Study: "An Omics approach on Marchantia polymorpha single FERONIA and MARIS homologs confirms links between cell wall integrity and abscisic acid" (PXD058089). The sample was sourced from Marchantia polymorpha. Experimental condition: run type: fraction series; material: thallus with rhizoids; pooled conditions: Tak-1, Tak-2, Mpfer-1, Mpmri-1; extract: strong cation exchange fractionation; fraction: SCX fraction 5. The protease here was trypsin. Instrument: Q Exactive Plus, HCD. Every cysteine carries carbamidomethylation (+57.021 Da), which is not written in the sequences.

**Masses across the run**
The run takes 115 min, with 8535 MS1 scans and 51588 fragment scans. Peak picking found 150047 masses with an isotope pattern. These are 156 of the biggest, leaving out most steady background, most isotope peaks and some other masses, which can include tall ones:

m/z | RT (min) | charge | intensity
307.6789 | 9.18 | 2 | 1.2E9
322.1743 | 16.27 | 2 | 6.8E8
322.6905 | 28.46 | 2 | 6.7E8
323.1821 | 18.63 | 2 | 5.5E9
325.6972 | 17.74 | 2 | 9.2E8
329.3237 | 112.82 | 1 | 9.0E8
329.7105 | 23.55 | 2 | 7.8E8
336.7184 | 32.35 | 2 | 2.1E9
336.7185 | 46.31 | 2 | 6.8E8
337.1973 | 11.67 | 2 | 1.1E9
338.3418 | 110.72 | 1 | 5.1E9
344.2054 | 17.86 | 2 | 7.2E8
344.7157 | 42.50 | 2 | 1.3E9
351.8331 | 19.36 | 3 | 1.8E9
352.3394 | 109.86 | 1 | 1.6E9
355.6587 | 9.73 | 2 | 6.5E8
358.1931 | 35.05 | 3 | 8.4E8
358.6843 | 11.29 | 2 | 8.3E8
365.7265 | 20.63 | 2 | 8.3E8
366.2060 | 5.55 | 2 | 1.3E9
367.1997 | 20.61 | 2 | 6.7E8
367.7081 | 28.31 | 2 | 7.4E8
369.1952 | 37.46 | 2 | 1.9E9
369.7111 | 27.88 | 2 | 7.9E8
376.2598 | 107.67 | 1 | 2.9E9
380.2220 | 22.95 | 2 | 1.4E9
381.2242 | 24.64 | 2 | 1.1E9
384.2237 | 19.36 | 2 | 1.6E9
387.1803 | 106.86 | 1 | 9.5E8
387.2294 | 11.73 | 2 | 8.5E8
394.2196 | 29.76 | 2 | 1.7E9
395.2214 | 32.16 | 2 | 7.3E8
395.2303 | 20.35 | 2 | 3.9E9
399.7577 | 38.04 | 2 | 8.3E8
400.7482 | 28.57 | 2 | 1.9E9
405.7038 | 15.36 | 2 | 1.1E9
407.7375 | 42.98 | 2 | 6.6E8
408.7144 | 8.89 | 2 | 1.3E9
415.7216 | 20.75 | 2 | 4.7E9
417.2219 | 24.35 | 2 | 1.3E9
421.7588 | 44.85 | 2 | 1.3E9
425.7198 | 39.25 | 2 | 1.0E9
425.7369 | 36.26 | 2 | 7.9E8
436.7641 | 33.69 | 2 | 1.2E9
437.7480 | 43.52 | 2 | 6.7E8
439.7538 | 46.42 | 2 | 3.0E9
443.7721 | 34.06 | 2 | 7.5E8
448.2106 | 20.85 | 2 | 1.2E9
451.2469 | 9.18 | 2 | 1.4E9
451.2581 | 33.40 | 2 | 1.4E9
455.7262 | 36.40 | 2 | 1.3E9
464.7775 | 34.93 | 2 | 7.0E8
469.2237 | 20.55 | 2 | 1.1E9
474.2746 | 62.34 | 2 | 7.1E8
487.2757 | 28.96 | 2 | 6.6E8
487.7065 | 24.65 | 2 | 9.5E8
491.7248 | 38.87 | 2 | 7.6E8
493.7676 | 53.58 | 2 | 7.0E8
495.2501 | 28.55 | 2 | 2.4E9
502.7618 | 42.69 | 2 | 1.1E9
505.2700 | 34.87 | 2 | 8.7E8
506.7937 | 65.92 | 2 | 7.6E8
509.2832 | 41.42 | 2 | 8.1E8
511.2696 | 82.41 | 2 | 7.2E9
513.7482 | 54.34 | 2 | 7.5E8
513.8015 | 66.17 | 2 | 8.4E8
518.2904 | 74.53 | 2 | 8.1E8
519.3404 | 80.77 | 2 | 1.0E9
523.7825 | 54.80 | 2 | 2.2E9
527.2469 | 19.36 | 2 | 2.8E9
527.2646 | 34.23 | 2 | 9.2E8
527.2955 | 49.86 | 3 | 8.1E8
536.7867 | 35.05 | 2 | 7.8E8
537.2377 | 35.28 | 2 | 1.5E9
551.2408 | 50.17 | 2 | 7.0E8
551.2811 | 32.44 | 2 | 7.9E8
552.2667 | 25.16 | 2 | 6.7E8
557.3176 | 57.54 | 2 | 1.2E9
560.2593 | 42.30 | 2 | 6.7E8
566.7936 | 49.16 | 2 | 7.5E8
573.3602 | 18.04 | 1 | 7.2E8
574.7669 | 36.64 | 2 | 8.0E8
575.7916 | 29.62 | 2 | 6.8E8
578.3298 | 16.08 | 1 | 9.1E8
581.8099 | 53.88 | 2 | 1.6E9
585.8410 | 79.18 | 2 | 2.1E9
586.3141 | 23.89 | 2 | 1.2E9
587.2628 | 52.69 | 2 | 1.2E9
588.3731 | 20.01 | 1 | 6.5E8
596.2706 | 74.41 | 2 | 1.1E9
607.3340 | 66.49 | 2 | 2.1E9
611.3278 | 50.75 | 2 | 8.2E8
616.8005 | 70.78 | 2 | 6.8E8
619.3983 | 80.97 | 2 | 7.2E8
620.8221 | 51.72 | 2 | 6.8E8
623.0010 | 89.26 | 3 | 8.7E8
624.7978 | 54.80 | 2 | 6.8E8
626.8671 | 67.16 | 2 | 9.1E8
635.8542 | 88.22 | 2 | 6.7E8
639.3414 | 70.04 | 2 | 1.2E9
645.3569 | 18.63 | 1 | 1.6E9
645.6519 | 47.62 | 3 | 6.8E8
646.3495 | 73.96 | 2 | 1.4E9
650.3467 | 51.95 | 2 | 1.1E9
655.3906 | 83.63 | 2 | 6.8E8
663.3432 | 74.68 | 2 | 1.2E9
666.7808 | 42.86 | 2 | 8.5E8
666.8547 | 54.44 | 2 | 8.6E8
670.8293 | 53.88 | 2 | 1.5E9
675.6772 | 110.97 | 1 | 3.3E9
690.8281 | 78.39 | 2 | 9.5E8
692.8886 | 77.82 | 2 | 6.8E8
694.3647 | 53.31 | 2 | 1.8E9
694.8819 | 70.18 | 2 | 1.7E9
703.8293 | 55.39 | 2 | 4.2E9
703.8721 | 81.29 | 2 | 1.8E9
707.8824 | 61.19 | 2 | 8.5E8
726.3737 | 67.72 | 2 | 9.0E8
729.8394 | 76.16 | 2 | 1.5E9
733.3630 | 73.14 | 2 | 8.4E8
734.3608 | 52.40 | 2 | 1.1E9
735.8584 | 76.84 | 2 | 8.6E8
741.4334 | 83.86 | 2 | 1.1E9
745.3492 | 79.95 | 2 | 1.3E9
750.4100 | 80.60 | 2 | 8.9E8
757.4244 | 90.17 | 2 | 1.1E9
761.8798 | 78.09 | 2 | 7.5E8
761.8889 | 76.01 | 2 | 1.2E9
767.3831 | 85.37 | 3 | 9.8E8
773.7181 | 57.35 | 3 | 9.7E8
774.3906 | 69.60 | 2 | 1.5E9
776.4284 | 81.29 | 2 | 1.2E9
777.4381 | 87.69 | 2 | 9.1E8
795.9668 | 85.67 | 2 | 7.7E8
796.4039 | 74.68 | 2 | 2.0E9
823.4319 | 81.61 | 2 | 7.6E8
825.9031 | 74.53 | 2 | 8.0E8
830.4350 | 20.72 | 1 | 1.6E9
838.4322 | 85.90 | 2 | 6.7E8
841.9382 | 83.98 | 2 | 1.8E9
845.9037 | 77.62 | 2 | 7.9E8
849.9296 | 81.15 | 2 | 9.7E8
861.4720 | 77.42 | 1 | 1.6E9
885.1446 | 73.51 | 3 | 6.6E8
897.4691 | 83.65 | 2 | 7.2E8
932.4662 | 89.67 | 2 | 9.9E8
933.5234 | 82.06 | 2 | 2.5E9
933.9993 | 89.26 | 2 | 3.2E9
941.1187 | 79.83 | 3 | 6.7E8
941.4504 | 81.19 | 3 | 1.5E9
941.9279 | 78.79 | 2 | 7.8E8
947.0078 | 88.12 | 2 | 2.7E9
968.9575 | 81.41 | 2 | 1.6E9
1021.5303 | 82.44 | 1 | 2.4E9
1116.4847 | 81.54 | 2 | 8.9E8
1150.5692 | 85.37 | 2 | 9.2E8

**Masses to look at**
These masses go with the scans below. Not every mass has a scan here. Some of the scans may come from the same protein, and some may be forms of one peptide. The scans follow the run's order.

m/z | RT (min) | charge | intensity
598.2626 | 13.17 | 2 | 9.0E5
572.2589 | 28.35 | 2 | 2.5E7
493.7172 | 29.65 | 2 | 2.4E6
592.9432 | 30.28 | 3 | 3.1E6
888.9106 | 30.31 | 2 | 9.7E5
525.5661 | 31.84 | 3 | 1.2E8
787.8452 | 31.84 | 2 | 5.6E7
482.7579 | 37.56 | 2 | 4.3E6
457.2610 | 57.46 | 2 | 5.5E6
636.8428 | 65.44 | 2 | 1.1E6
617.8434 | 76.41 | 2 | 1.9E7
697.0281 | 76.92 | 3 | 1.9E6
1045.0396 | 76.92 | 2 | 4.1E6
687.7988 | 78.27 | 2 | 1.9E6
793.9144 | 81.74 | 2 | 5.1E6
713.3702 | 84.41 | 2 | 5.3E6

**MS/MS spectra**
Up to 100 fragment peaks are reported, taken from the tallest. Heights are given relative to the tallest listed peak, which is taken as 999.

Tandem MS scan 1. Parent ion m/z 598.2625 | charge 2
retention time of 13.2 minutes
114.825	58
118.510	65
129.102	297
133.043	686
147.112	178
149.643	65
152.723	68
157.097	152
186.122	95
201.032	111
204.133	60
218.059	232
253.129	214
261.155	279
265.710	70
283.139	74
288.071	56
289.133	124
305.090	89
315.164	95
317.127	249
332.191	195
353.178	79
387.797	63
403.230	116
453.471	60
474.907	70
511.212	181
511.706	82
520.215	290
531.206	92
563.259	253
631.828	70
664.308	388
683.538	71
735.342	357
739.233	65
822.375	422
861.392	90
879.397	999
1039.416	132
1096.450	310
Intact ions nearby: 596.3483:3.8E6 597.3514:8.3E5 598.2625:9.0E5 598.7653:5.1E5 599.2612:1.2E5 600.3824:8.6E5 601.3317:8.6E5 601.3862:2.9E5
Candidates:
#1 VGCGSATCAAGGK - 99%
From: SCP domain-containing protein (AXG93_406s1220, A0A176VBE3)
Fragment annotation: 129.102 a2+ | 133.043 immonium C(cam) | 147.112 y1+ | 157.097 b2+ | 186.122 y2-H2O+ | 204.133 y2+ | 218.059 int(GC) | 261.155 y3+ | 289.133 a3+ | 305.090 int(CGS) | 315.164 y4-NH3+ | 317.127 b3+ | 332.191 y4+ | 403.230 y5+ | 511.212 y11-H2O++ | 511.706 y11-NH3++ | 520.215 y11++ | 563.259 y6+ | 664.308 y7+ | 735.342 y8+ | 822.375 y9+ | 861.392 y10-H2O+ | 879.397 y10+ | 1039.416 y11+ | 1096.450 y12+

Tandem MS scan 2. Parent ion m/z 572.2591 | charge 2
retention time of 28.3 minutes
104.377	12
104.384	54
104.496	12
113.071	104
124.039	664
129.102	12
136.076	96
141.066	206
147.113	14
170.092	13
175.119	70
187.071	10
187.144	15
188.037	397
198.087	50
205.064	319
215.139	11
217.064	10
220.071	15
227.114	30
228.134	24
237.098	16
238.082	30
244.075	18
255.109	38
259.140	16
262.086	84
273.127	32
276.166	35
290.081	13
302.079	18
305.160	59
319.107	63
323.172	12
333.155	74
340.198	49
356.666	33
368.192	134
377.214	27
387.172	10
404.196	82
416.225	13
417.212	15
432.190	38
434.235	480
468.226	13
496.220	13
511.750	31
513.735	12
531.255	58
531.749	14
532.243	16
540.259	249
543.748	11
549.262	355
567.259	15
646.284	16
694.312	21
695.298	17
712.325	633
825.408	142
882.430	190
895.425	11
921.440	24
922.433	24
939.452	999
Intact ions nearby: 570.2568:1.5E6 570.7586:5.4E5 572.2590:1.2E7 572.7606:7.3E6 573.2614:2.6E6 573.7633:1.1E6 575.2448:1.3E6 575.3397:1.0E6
Candidates:
#1 GM(ox)GGLYDGTTR - 99%
From: Enoyl reductase (ER) domain-containing protein (AXG93_3426s1230, A0A176VC57)
Fragment annotation: 136.076 immonium Y | 141.066 b2-CH4SO+ | 175.119 y1+ | 198.087 b3-CH4SO+ | 205.064 b2+ | 228.134 int(GGL) | 244.075 b3-H2O+ | 255.109 b4-CH4SO+ | 259.140 y2-NH3+ | 262.086 b3+ | 276.166 y2+ | 319.107 b4+ | 356.666 y6++ | 368.192 b5-CH4SO+ | 377.214 y3+ | 404.196 a5+ | 416.225 y4-H2O+ | 417.212 y4-NH3+ | 432.190 b5+ | 434.235 y4+ | 511.750 y10-CH4SO++ | 531.255 y5-H2O+ | 540.259 p-CH4SO++ | 543.748 y10++ | 549.262 y5+ | 646.284 b7-CH4SO+ | 694.312 y6-H2O+ | 695.298 y6-NH3+ | 712.325 y6+ | 825.408 y7+ | 882.430 y8+ | 921.440 y9-H2O+ | 922.433 y9-NH3+ | 939.452 y9+

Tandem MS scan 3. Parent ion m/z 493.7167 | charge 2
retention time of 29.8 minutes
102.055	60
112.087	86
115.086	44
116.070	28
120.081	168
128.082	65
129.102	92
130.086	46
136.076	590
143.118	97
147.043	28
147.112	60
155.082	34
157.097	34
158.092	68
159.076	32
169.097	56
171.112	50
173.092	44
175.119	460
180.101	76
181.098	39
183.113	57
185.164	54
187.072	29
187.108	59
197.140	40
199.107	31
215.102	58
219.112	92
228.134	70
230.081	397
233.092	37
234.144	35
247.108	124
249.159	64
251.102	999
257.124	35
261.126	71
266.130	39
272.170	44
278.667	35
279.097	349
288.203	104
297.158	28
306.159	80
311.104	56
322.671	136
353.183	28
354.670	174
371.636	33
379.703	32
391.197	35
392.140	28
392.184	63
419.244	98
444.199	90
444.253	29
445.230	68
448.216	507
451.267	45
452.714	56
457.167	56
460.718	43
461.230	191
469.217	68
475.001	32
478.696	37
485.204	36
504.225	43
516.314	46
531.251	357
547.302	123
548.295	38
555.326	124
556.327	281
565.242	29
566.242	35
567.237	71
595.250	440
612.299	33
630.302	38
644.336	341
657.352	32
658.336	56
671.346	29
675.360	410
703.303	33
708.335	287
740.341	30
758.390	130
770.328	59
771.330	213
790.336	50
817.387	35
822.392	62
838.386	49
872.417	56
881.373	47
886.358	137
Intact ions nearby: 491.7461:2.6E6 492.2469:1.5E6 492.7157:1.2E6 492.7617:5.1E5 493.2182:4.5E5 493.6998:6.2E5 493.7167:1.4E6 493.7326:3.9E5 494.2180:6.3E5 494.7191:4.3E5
Candidates:
#1 DYLM(ox)GSER - 98%
From: Enoyl reductase (ER) domain-containing protein (AXG93_3426s1230, A0A176VC57)
Fragment annotation: 102.055 immonium E | 112.087 immonium R-NH3 | 136.076 immonium Y | 158.092 y1-NH3+ | 175.119 y1+ | 251.102 a2+ | 279.097 b2+ | 322.671 y6-CH4SO++ | 354.670 y6++ | 391.197 y3+ | 392.184 b3+ | 448.216 y4+ | 485.204 p-NH3++ | 531.251 y5-CH4SO+ | 595.250 y5+ | 644.336 y6-CH4SO+ | 708.335 y6+

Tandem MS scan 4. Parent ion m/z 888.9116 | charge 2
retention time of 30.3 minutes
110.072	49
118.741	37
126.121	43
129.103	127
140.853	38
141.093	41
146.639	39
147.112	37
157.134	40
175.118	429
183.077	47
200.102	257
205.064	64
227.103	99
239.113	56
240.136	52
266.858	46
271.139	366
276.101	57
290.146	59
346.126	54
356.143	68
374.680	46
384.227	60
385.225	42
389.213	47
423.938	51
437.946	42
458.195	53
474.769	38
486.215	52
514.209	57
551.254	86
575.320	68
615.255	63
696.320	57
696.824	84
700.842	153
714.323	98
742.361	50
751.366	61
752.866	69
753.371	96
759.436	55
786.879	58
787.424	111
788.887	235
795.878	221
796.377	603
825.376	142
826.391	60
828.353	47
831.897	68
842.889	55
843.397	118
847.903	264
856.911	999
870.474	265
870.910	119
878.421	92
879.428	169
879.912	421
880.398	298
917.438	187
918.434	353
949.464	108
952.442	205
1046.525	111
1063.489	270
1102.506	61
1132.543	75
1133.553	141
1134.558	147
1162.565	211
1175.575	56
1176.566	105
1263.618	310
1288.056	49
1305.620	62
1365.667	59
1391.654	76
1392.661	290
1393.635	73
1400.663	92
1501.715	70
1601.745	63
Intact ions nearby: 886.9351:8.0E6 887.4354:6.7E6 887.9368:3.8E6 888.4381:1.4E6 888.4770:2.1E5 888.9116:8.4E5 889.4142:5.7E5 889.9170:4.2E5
Candidates:
#1 M(ox)GATHTVNASSESVVDR - 99%
From: Enoyl reductase (ER) domain-containing protein (AXG93_3426s1230, A0A176VC57)
Fragment annotation: 110.072 immonium H | 175.118 y1+ | 205.064 b2+ | 276.101 b3+ | 290.146 y2+ | 389.213 y3+ | 486.215 a5+ | 514.209 b5+ | 551.254 b6-CH4SO+ | 575.320 y5+ | 615.255 b6+ | 696.320 b7-H2O+ | 700.842 y13++ | 714.323 b7+ | 742.361 y14-H2O++ | 751.366 y14++ | 786.879 y15++ | 856.911 p-CH4SO++ | 878.421 y8+ | 879.912 p-H2O++ | 880.398 p-NH3++ | 949.464 y9+ | 1063.489 y10+ | 1162.565 y11+ | 1263.618 y12+ | 1400.663 y13+ | 1501.715 y14+

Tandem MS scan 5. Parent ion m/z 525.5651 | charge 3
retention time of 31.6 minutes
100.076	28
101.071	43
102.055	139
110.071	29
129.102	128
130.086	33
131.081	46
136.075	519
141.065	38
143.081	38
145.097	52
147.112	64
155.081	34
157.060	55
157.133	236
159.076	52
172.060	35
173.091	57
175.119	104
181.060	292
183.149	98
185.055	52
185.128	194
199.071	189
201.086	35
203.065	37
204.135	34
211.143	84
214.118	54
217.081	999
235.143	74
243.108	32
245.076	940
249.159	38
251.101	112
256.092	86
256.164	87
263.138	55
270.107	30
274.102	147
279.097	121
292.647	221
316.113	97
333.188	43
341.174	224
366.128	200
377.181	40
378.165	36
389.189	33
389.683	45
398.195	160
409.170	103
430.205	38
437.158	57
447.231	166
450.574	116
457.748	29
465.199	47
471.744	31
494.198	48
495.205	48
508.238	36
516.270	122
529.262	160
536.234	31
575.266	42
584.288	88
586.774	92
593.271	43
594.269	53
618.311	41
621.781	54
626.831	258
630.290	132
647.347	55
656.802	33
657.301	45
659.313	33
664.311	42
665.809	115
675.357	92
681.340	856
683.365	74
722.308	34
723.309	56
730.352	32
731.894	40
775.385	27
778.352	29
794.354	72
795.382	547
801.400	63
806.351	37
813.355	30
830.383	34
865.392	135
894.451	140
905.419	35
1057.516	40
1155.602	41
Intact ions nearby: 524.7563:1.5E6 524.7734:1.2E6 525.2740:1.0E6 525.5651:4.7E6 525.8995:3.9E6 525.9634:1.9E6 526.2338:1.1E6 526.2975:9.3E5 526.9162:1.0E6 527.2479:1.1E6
Candidates:
#1 DEASDYVNPHNSAR - 99%
From: SCP domain-containing protein (AXG93_406s1220, A0A176VBE3)
Fragment annotation: 102.055 immonium E | 110.071 immonium H | 131.081 int(AS-CO) | 136.075 immonium Y | 141.065 int(AS-H2O) | 159.076 int(AS) | 173.091 int(EA-CO) | 175.119 y1+ | 185.055 int(SD-H2O) | 201.086 int(EA) | 203.065 int(SD) | 214.118 int(VN) | 217.081 a2+ | 235.143 int(YV-CO) | 245.076 b2+ | 251.101 int(DY-CO) | 256.092 int(ASD-H2O) | 263.138 int(YV) | 274.102 int(ASD) | 279.097 int(DY) | 292.647 y5++ | 316.113 b3+ | 333.188 y3+ | 341.174 y6++ | 366.128 int(SDY) | 377.181 int(YVN) | 378.165 int(DYV) | 389.189 y7-H2O++ | 389.683 y7-NH3++ | 398.195 y7++ | 430.205 y4-NH3+ | 447.231 y4+ | 465.199 int(SDYV) | 529.262 y9++ | 584.288 y5+ | 586.774 y10++ | 621.781 y11-NH3++ | 630.290 y11++ | 656.802 y12-H2O++ | 657.301 y12-NH3++ | 664.311 y6-NH3+ | 665.809 y12++ | 681.340 y6+ | 778.352 y7-NH3+ | 795.382 y7+ | 894.451 y8+ | 1057.516 y9+

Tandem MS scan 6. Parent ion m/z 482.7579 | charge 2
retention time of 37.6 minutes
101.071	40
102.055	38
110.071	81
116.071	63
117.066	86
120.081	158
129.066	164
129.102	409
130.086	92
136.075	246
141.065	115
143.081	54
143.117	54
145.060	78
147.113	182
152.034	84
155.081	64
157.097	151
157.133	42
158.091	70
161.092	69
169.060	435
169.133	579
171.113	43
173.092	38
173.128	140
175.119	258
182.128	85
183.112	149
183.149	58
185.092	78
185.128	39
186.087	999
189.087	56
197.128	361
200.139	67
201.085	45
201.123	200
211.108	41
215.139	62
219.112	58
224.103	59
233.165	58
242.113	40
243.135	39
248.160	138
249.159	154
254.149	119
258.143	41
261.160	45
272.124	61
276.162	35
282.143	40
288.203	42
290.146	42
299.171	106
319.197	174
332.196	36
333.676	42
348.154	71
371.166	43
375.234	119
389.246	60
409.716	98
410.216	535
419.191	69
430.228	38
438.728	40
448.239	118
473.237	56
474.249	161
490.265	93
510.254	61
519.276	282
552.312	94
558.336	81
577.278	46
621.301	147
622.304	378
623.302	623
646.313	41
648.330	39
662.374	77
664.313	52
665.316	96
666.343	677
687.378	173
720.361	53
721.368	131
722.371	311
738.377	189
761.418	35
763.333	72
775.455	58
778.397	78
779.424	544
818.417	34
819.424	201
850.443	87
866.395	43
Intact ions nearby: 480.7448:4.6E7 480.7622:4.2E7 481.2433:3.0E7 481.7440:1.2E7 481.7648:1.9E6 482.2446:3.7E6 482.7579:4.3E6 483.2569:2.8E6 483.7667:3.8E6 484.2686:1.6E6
Candidates:
#1 GQIFAEATK - 99%
From: Peptidase A1 domain-containing protein (AXG93_2255s1050, A0A176W896)
Fragment annotation: 101.071 immonium Q | 102.055 immonium E | 120.081 immonium F | 129.102 y1-H2O+ | 130.086 y1-NH3+ | 147.113 y1+ | 158.091 a2+ | 169.060 b2-NH3+ | 186.087 b2+ | 248.160 y2+ | 272.124 int(AEA) | 282.143 b3-NH3+ | 299.171 b3+ | 319.197 y3+ | 332.196 int(IFA) | 333.676 y6++ | 348.154 int(FAE) | 419.191 int(FAEA) | 430.228 y4-H2O+ | 448.239 y4+ | 474.249 p-NH3++ | 519.276 y5+ | 646.313 b6+ | 648.330 y6-H2O+ | 666.343 y6+ | 761.418 y7-H2O+ | 779.424 y7+

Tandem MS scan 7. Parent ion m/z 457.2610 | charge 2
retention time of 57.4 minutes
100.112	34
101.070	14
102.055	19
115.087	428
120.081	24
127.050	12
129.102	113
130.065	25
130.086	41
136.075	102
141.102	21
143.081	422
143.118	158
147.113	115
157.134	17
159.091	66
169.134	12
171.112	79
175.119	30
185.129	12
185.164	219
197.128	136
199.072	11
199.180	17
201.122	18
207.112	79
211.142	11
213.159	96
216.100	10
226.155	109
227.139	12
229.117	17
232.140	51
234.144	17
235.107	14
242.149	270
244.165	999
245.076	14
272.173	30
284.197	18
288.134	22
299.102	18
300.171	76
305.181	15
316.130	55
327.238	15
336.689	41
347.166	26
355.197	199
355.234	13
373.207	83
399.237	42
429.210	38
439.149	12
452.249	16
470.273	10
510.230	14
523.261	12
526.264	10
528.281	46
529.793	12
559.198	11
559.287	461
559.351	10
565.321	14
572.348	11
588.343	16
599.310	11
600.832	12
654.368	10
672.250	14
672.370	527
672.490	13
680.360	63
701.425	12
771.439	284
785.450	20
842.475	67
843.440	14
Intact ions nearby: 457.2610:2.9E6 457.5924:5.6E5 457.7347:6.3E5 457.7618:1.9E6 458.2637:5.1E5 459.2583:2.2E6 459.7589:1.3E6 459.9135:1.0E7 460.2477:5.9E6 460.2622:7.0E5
Candidates:
#1 AAVLWEPK - 99%
From: Enoyl reductase (ER) domain-containing protein (AXG93_3426s1230, A0A176VC57)
Fragment annotation: 102.055 immonium E | 115.087 a2+ | 129.102 y1-H2O+ | 130.086 y1-NH3+ | 143.081 b2+ | 143.118 int(AV-CO) | 147.113 y1+ | 159.091 immonium W | 171.112 int(AV) | 185.164 int(VL-CO) | 213.159 int(VL) | 226.155 y2-H2O+ | 227.139 y2-NH3+ | 242.149 b3+ | 244.165 y2+ | 272.173 int(LW-CO) | 284.197 int(AVL) | 288.134 int(WE-CO) | 300.171 int(LW) | 316.130 int(WE) | 327.238 a4+ | 336.689 y5++ | 355.197 y3-H2O+ | 355.234 b4+ | 373.207 y3+ | 399.237 int(VLW) | 429.210 int(LWE) | 470.273 int(AVLW) | 526.264 int(LWEP) | 528.281 int(VLWE) | 559.287 y4+ | 672.370 y5+ | 771.439 y6+ | 842.475 y7+

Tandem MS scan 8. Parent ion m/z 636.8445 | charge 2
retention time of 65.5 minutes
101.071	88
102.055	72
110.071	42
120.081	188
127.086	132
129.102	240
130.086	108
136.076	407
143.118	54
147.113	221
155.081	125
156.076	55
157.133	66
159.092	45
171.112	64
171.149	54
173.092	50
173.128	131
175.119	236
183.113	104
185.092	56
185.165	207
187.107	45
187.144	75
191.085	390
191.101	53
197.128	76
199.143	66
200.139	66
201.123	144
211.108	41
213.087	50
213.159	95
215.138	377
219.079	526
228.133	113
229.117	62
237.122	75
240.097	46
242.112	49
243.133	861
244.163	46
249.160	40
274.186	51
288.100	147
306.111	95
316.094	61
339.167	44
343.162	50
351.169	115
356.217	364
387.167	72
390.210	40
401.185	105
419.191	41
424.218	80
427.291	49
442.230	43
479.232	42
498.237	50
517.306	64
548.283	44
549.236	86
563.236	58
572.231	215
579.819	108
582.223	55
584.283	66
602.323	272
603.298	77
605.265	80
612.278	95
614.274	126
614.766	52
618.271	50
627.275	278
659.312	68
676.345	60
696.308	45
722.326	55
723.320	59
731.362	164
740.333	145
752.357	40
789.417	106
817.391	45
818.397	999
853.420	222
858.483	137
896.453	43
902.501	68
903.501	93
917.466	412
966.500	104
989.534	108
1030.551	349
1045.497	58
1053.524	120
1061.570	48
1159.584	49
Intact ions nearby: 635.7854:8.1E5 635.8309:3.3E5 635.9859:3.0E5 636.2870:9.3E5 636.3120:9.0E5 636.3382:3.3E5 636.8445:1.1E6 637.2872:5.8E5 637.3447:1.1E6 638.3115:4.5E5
Candidates:
#1 LELVSEGQLER - 99%
From: SCP domain-containing protein (AXG93_406s1220, A0A176VBE3)
Fragment annotation: 101.071 immonium Q | 102.055 immonium E | 175.119 y1+ | 215.138 a2+ | 243.133 b2+ | 356.217 b3+ | 401.185 y7-NH3++ | 602.323 y5+ | 731.362 y6+ | 818.397 y7+ | 917.466 y8+ | 1030.551 y9+ | 1159.584 y10+
Further peaks fit a co-eluting peptide: M(ox)ASILQNFGM(ox)K/2 at m/z 636.31, with 147.113 y1+ | 219.079 b2+ | 306.111 b3+ | 351.169 y3+ | 419.191 b4+ | 498.237 y4+ | 612.278 y5+ | 740.333 y6+ | 853.420 y7+ | 966.500 y8+

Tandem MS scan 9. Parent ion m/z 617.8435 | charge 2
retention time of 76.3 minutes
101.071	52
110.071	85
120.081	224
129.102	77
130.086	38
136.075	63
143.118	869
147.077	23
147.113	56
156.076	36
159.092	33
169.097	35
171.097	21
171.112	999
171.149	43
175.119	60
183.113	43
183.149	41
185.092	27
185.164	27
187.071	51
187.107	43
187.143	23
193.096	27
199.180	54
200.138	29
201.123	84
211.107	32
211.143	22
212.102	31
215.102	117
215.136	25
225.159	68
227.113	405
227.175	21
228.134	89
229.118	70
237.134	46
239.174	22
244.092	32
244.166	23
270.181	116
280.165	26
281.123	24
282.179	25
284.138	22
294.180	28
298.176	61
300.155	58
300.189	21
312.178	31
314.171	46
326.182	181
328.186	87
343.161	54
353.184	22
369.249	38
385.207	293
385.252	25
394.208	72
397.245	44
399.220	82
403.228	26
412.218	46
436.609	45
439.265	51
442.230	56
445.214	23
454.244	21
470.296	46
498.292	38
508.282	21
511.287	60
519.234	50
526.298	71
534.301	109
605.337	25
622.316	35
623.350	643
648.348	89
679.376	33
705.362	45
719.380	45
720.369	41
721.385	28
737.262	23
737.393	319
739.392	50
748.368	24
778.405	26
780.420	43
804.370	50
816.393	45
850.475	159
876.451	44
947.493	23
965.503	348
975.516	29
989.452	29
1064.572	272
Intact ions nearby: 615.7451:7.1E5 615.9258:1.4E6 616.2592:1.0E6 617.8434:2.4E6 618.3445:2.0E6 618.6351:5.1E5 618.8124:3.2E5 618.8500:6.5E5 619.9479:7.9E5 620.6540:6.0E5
Candidates:
#1 AVVDINPSIVHA - 99%
From: Enoyl reductase (ER) domain-containing protein (AXG93_3426s1230, A0A176VC57)
Fragment annotation: 110.071 immonium H | 143.118 a2+ | 171.112 b2+ | 183.113 int(SI-H2O) | 185.092 int(PS) | 187.107 int(VD-CO) | 200.138 int(IN-CO) | 201.123 int(SI) | 212.102 int(NP) | 215.102 int(VD) | 227.113 y2+ | 228.134 int(IN) | 229.118 int(DI) | 237.134 int(VH) | 270.181 b3+ | 280.165 int(PSI-H2O) | 282.179 int(SIV-H2O) | 298.176 int(PSI) | 300.189 int(SIV) | 312.178 y6++ | 314.171 int(VVD) | 326.182 y3+ | 328.186 int(VDI) | 343.161 int(DIN) | 385.207 b4+ | 397.245 int(PSIV) | 412.218 int(INPS) | 439.265 y4+ | 442.230 int(VDIN) | 470.296 a5+ | 498.292 b5+ | 508.282 y5-H2O+ | 526.298 y5+ | 534.301 int(PSIVH) | 605.337 y6-H2O+ | 623.350 y6+ | 719.380 y7-H2O+ | 720.369 y7-NH3+ | 737.393 y7+ | 778.405 b8-H2O+ | 850.475 y8+ | 947.493 y9-H2O+ | 965.503 y9+ | 1064.572 y10+

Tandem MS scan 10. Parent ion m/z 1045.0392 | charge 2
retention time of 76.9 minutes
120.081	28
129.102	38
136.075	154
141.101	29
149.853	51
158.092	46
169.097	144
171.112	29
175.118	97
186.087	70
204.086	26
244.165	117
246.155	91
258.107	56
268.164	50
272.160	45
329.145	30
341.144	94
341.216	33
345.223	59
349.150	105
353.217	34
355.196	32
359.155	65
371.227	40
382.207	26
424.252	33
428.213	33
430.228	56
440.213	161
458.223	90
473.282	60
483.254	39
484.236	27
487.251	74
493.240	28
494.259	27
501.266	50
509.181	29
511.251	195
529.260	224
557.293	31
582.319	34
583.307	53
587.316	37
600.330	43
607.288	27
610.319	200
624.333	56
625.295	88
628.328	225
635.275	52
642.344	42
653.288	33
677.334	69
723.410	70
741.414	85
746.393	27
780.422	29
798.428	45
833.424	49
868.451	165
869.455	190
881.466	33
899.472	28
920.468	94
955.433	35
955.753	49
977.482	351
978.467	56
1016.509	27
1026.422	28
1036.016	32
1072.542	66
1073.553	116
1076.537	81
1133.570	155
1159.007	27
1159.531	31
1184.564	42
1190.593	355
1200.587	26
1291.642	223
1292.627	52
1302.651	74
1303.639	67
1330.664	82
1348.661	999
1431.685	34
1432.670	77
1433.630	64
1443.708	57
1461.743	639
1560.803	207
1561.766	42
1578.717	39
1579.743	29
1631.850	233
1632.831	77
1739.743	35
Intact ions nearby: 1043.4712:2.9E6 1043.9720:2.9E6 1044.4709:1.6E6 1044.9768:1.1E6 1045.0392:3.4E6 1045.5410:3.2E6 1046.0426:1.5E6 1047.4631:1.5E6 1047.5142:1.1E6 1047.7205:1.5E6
Candidates:
#1 AGETVAVIGTGGVGSSCLQVAR - 99%
From: Enoyl reductase (ER) domain-containing protein (AXG93_3426s1230, A0A176VC57)
Fragment annotation: 158.092 y1-NH3+ | 171.112 int(VA) | 175.118 y1+ | 246.155 y2+ | 258.107 b3+ | 272.160 int(TVA) | 341.144 b4-H2O+ | 341.216 int(LQV) | 345.223 y3+ | 359.155 b4+ | 371.227 int(TVAV) | 430.228 a5+ | 440.213 b5-H2O+ | 458.223 b5+ | 473.282 y4+ | 501.266 a6+ | 511.251 b6-H2O+ | 529.260 b6+ | 600.330 a7+ | 610.319 b7-H2O+ | 628.328 b7+ | 741.414 b8+ | 746.393 y6+ | 780.422 b9-H2O+ | 798.428 b9+ | 833.424 y7+ | 881.466 b10-H2O+ | 899.472 b10+ | 920.468 y8+ | 977.482 y9+ | 1133.570 y11+ | 1190.593 y12+ | 1291.642 y13+ | 1348.661 y14+ | 1461.743 y15+ | 1560.803 y16+ | 1631.850 y17+

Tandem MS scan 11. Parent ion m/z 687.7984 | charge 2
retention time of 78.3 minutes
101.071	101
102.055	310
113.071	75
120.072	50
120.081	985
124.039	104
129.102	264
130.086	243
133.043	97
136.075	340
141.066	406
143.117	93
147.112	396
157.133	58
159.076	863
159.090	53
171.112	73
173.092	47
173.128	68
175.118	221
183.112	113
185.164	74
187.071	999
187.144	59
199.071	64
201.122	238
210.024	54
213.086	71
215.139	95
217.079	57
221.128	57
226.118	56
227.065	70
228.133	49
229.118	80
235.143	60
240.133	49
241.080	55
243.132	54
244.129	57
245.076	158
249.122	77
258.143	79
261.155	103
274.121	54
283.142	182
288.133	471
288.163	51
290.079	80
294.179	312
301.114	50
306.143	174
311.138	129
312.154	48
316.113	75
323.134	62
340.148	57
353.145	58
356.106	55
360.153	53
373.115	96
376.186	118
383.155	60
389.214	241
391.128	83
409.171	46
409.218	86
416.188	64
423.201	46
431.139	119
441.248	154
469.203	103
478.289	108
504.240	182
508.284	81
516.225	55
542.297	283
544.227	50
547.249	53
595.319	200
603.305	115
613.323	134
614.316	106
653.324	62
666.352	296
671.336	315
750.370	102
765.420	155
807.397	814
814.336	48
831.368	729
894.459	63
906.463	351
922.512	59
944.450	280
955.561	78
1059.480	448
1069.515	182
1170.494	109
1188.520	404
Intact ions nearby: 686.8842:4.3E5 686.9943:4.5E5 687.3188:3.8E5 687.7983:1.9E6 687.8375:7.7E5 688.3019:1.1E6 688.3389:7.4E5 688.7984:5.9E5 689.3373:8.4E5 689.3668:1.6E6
Candidates:
#1 GEEDLCETFFK - 99%
From: Enoyl reductase (ER) domain-containing protein (AXG93_3426s1230, A0A176VC57)
Fragment annotation: 102.055 immonium E | 120.081 immonium F | 129.102 y1-H2O+ | 130.086 y1-NH3+ | 133.043 immonium C(cam) | 147.112 y1+ | 159.076 a2+ | 187.071 b2+ | 201.122 int(DL-CO) | 217.079 int(ED-CO) | 221.128 int(TF-CO) | 227.065 int(ED-H2O) | 229.118 int(DL) | 245.076 int(ED) | 249.122 int(TF) | 274.121 int(LC) | 290.079 int(CE) | 294.179 y2+ | 316.113 b3+ | 373.115 int(CET-H2O) | 391.128 int(CET) | 416.188 y6++ | 431.139 b4+ | 441.248 y3+ | 516.225 a5+ | 542.297 y4+ | 544.227 b5+ | 653.324 y5-H2O+ | 671.336 y5+ | 814.336 y6-NH3+ | 831.368 y6+ | 944.450 y7+ | 1059.480 y8+ | 1188.520 y9+
Further peaks fit a co-eluting peptide: GTFYVGFVDGANK/2 at m/z 687.84, with 261.155 y2+ | 306.143 b3+ | 389.214 y4+ | 469.203 b4+ | 504.240 y5+ | 603.305 y6+ | 750.370 y7+ | 807.397 y8+ | 906.463 y9+

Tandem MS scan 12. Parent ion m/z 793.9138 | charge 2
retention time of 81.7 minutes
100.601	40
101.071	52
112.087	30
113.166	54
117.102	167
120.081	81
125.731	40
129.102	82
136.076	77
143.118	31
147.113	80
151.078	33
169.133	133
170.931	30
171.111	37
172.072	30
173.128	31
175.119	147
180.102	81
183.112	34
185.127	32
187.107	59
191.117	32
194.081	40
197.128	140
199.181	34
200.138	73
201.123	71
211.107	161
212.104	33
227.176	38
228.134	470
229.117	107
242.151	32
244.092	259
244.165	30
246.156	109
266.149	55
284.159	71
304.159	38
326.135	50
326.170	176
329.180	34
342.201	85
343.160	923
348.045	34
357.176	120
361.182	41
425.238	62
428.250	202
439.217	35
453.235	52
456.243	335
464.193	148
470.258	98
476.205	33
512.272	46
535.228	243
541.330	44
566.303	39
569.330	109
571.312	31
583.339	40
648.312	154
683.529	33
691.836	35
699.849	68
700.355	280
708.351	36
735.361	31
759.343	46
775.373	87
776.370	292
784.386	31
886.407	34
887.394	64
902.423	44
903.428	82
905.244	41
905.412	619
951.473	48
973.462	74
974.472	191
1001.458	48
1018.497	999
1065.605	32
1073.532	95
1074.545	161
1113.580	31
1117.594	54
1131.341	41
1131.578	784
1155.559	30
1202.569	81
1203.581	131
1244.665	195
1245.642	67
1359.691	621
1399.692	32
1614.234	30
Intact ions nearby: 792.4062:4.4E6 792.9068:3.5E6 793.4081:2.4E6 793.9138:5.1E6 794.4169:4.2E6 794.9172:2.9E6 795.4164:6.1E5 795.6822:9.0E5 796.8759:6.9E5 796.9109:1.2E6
Candidates:
#1 VQDIIIEQLACER - 99%
From: Acyl carrier protein (AXG93_1881s1390, A0A176W493)
Fragment annotation: 101.071 immonium Q | 112.087 immonium R-NH3 | 175.119 y1+ | 185.127 int(LA) | 199.181 int(II-CO) | 200.138 a2+ | 201.123 int(DI-CO) | 211.107 b2-NH3+ | 227.176 int(II) | 228.134 b2+ | 229.117 int(DI) | 242.151 int(QL) | 244.092 int(QD) | 304.159 y2+ | 326.135 b3-NH3+ | 342.201 int(DII) | 343.160 b3+ | 357.176 int(QDI) | 428.250 a4+ | 439.217 b4-NH3+ | 456.243 b4+ | 464.193 y3+ | 470.258 int(QDII) | 535.228 y4+ | 541.330 a5+ | 569.330 b5+ | 648.312 y5+ | 759.343 y6-NH3+ | 776.370 y6+ | 887.394 y7-H2O+ | 905.412 y7+ | 1018.497 y8+ | 1113.580 y9-H2O+ | 1131.578 y9+ | 1244.665 y10+ | 1359.691 y11+

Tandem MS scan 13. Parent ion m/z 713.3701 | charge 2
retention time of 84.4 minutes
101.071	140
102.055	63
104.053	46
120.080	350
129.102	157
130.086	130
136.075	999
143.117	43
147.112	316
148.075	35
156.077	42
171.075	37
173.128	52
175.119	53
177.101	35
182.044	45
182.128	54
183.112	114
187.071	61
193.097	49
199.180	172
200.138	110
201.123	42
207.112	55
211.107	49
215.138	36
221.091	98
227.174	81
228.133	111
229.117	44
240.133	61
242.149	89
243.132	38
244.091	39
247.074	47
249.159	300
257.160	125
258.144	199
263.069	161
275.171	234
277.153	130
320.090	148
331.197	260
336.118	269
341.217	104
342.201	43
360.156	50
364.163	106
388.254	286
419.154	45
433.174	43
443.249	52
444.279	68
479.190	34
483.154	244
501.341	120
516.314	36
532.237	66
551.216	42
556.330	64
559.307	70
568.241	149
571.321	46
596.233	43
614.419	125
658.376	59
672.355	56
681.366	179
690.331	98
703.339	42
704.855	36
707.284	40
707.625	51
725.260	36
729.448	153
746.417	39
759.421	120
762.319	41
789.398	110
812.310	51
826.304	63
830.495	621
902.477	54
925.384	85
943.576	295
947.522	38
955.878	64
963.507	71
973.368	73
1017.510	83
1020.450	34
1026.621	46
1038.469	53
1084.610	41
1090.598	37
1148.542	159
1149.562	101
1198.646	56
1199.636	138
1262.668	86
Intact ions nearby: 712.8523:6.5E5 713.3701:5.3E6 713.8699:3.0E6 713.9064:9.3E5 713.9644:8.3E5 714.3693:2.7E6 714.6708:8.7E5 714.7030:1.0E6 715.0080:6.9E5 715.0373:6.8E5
Candidates:
#1 YGDM(ox)ITDLLLQK - 99%
From: Peptidase A1 domain-containing protein (AXG93_2255s1050, A0A176W896)
Fragment annotation: 101.071 immonium Q | 104.053 immonium M | 129.102 y1-H2O+ | 130.086 y1-NH3+ | 136.075 immonium Y | 147.112 y1+ | 193.097 a2+ | 199.180 int(LL-CO) | 201.123 int(DL-CO) | 215.138 int(IT) | 221.091 b2+ | 227.174 int(LL) | 229.117 int(DL) | 242.149 int(LQ) | 257.160 y2-H2O+ | 258.144 y2-NH3+ | 263.069 int(DM(ox)) | 275.171 y2+ | 320.090 int(GDM(ox)) | 336.118 b3+ | 342.201 int(DLL) | 388.254 y3+ | 419.154 b4-CH4SO+ | 433.174 int(GDM(ox)I) | 443.249 int(ITDL) | 483.154 b4+ | 501.341 y4+ | 532.237 b5-CH4SO+ | 568.241 a5+ | 596.233 b5+ | 614.419 y5+ | 681.366 p-CH4SO++ | 704.855 p-NH3++ | 729.448 y6+ | 812.310 b7+ | 830.495 y7+ | 925.384 b8+ | 943.576 y8+ | 1026.621 y9-CH4SO+ | 1038.469 b9+ | 1090.598 y9+ | 1262.668 y11+
Further peaks fit a co-eluting peptide: YIMDIVGDELEK/2 at m/z 712.85, with 277.153 b2+ | 690.331 y6+ | 789.398 y7+ | 902.477 y8+ | 1017.510 y9+ | 1148.542 y10+

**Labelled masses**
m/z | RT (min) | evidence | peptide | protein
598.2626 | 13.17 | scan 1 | VGCGSATCAAGGK | SCP domain-containing protein (A0A176VBE3)
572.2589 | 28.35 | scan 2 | GM(ox)GGLYDGTTR | Enoyl reductase (ER) domain-containing protein (A0A176VC57)
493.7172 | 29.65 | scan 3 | DYLM(ox)GSER | Enoyl reductase (ER) domain-containing protein (A0A176VC57)
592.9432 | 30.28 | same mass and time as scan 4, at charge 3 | M(ox)GATHTVNASSESVVDR | Enoyl reductase (ER) domain-containing protein (A0A176VC57)
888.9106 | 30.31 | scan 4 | M(ox)GATHTVNASSESVVDR | Enoyl reductase (ER) domain-containing protein (A0A176VC57)
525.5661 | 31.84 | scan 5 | DEASDYVNPHNSAR | SCP domain-containing protein (A0A176VBE3)
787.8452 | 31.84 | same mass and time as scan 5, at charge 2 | DEASDYVNPHNSAR | SCP domain-containing protein (A0A176VBE3)
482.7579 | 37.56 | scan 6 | GQIFAEATK | Peptidase A1 domain-containing protein (A0A176W896)
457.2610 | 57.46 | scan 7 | AAVLWEPK | Enoyl reductase (ER) domain-containing protein (A0A176VC57)
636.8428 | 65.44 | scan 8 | LELVSEGQLER | SCP domain-containing protein (A0A176VBE3)
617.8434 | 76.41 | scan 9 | AVVDINPSIVHA | Enoyl reductase (ER) domain-containing protein (A0A176VC57)
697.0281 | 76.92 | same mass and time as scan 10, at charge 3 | AGETVAVIGTGGVGSSCLQVAR | Enoyl reductase (ER) domain-containing protein (A0A176VC57)
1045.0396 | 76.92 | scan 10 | AGETVAVIGTGGVGSSCLQVAR | Enoyl reductase (ER) domain-containing protein (A0A176VC57)
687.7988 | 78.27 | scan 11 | GEEDLCETFFK | Enoyl reductase (ER) domain-containing protein (A0A176VC57)
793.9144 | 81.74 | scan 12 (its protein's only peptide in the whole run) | VQDIIIEQLACER | Acyl carrier protein (A0A176W493) (rests on one peptide)
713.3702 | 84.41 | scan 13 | YGDM(ox)ITDLLLQK | Peptidase A1 domain-containing protein (A0A176W896)

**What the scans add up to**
- Scans 1, 5 and 8: 3 peptides of SCP domain-containing protein (AXG93_406s1220, A0A176VBE3). These scans cover residues 38-48, 63-76 and 171-183 of its 201 residues.
- Scans 2, 3, 4, 7, 9, 10 and 11: 7 peptides of Enoyl reductase (ER) domain-containing protein (AXG93_3426s1230, A0A176VC57). These scans cover residues 48-55, 60-67, 160-170, 174-184, 247-268, 291-307 and 424-435 of its 435 residues.
- Scans 6 and 13: 2 peptides of Peptidase A1 domain-containing protein (AXG93_2255s1050, A0A176W896). These scans cover residues 210-218 and 367-378 of its 548 residues.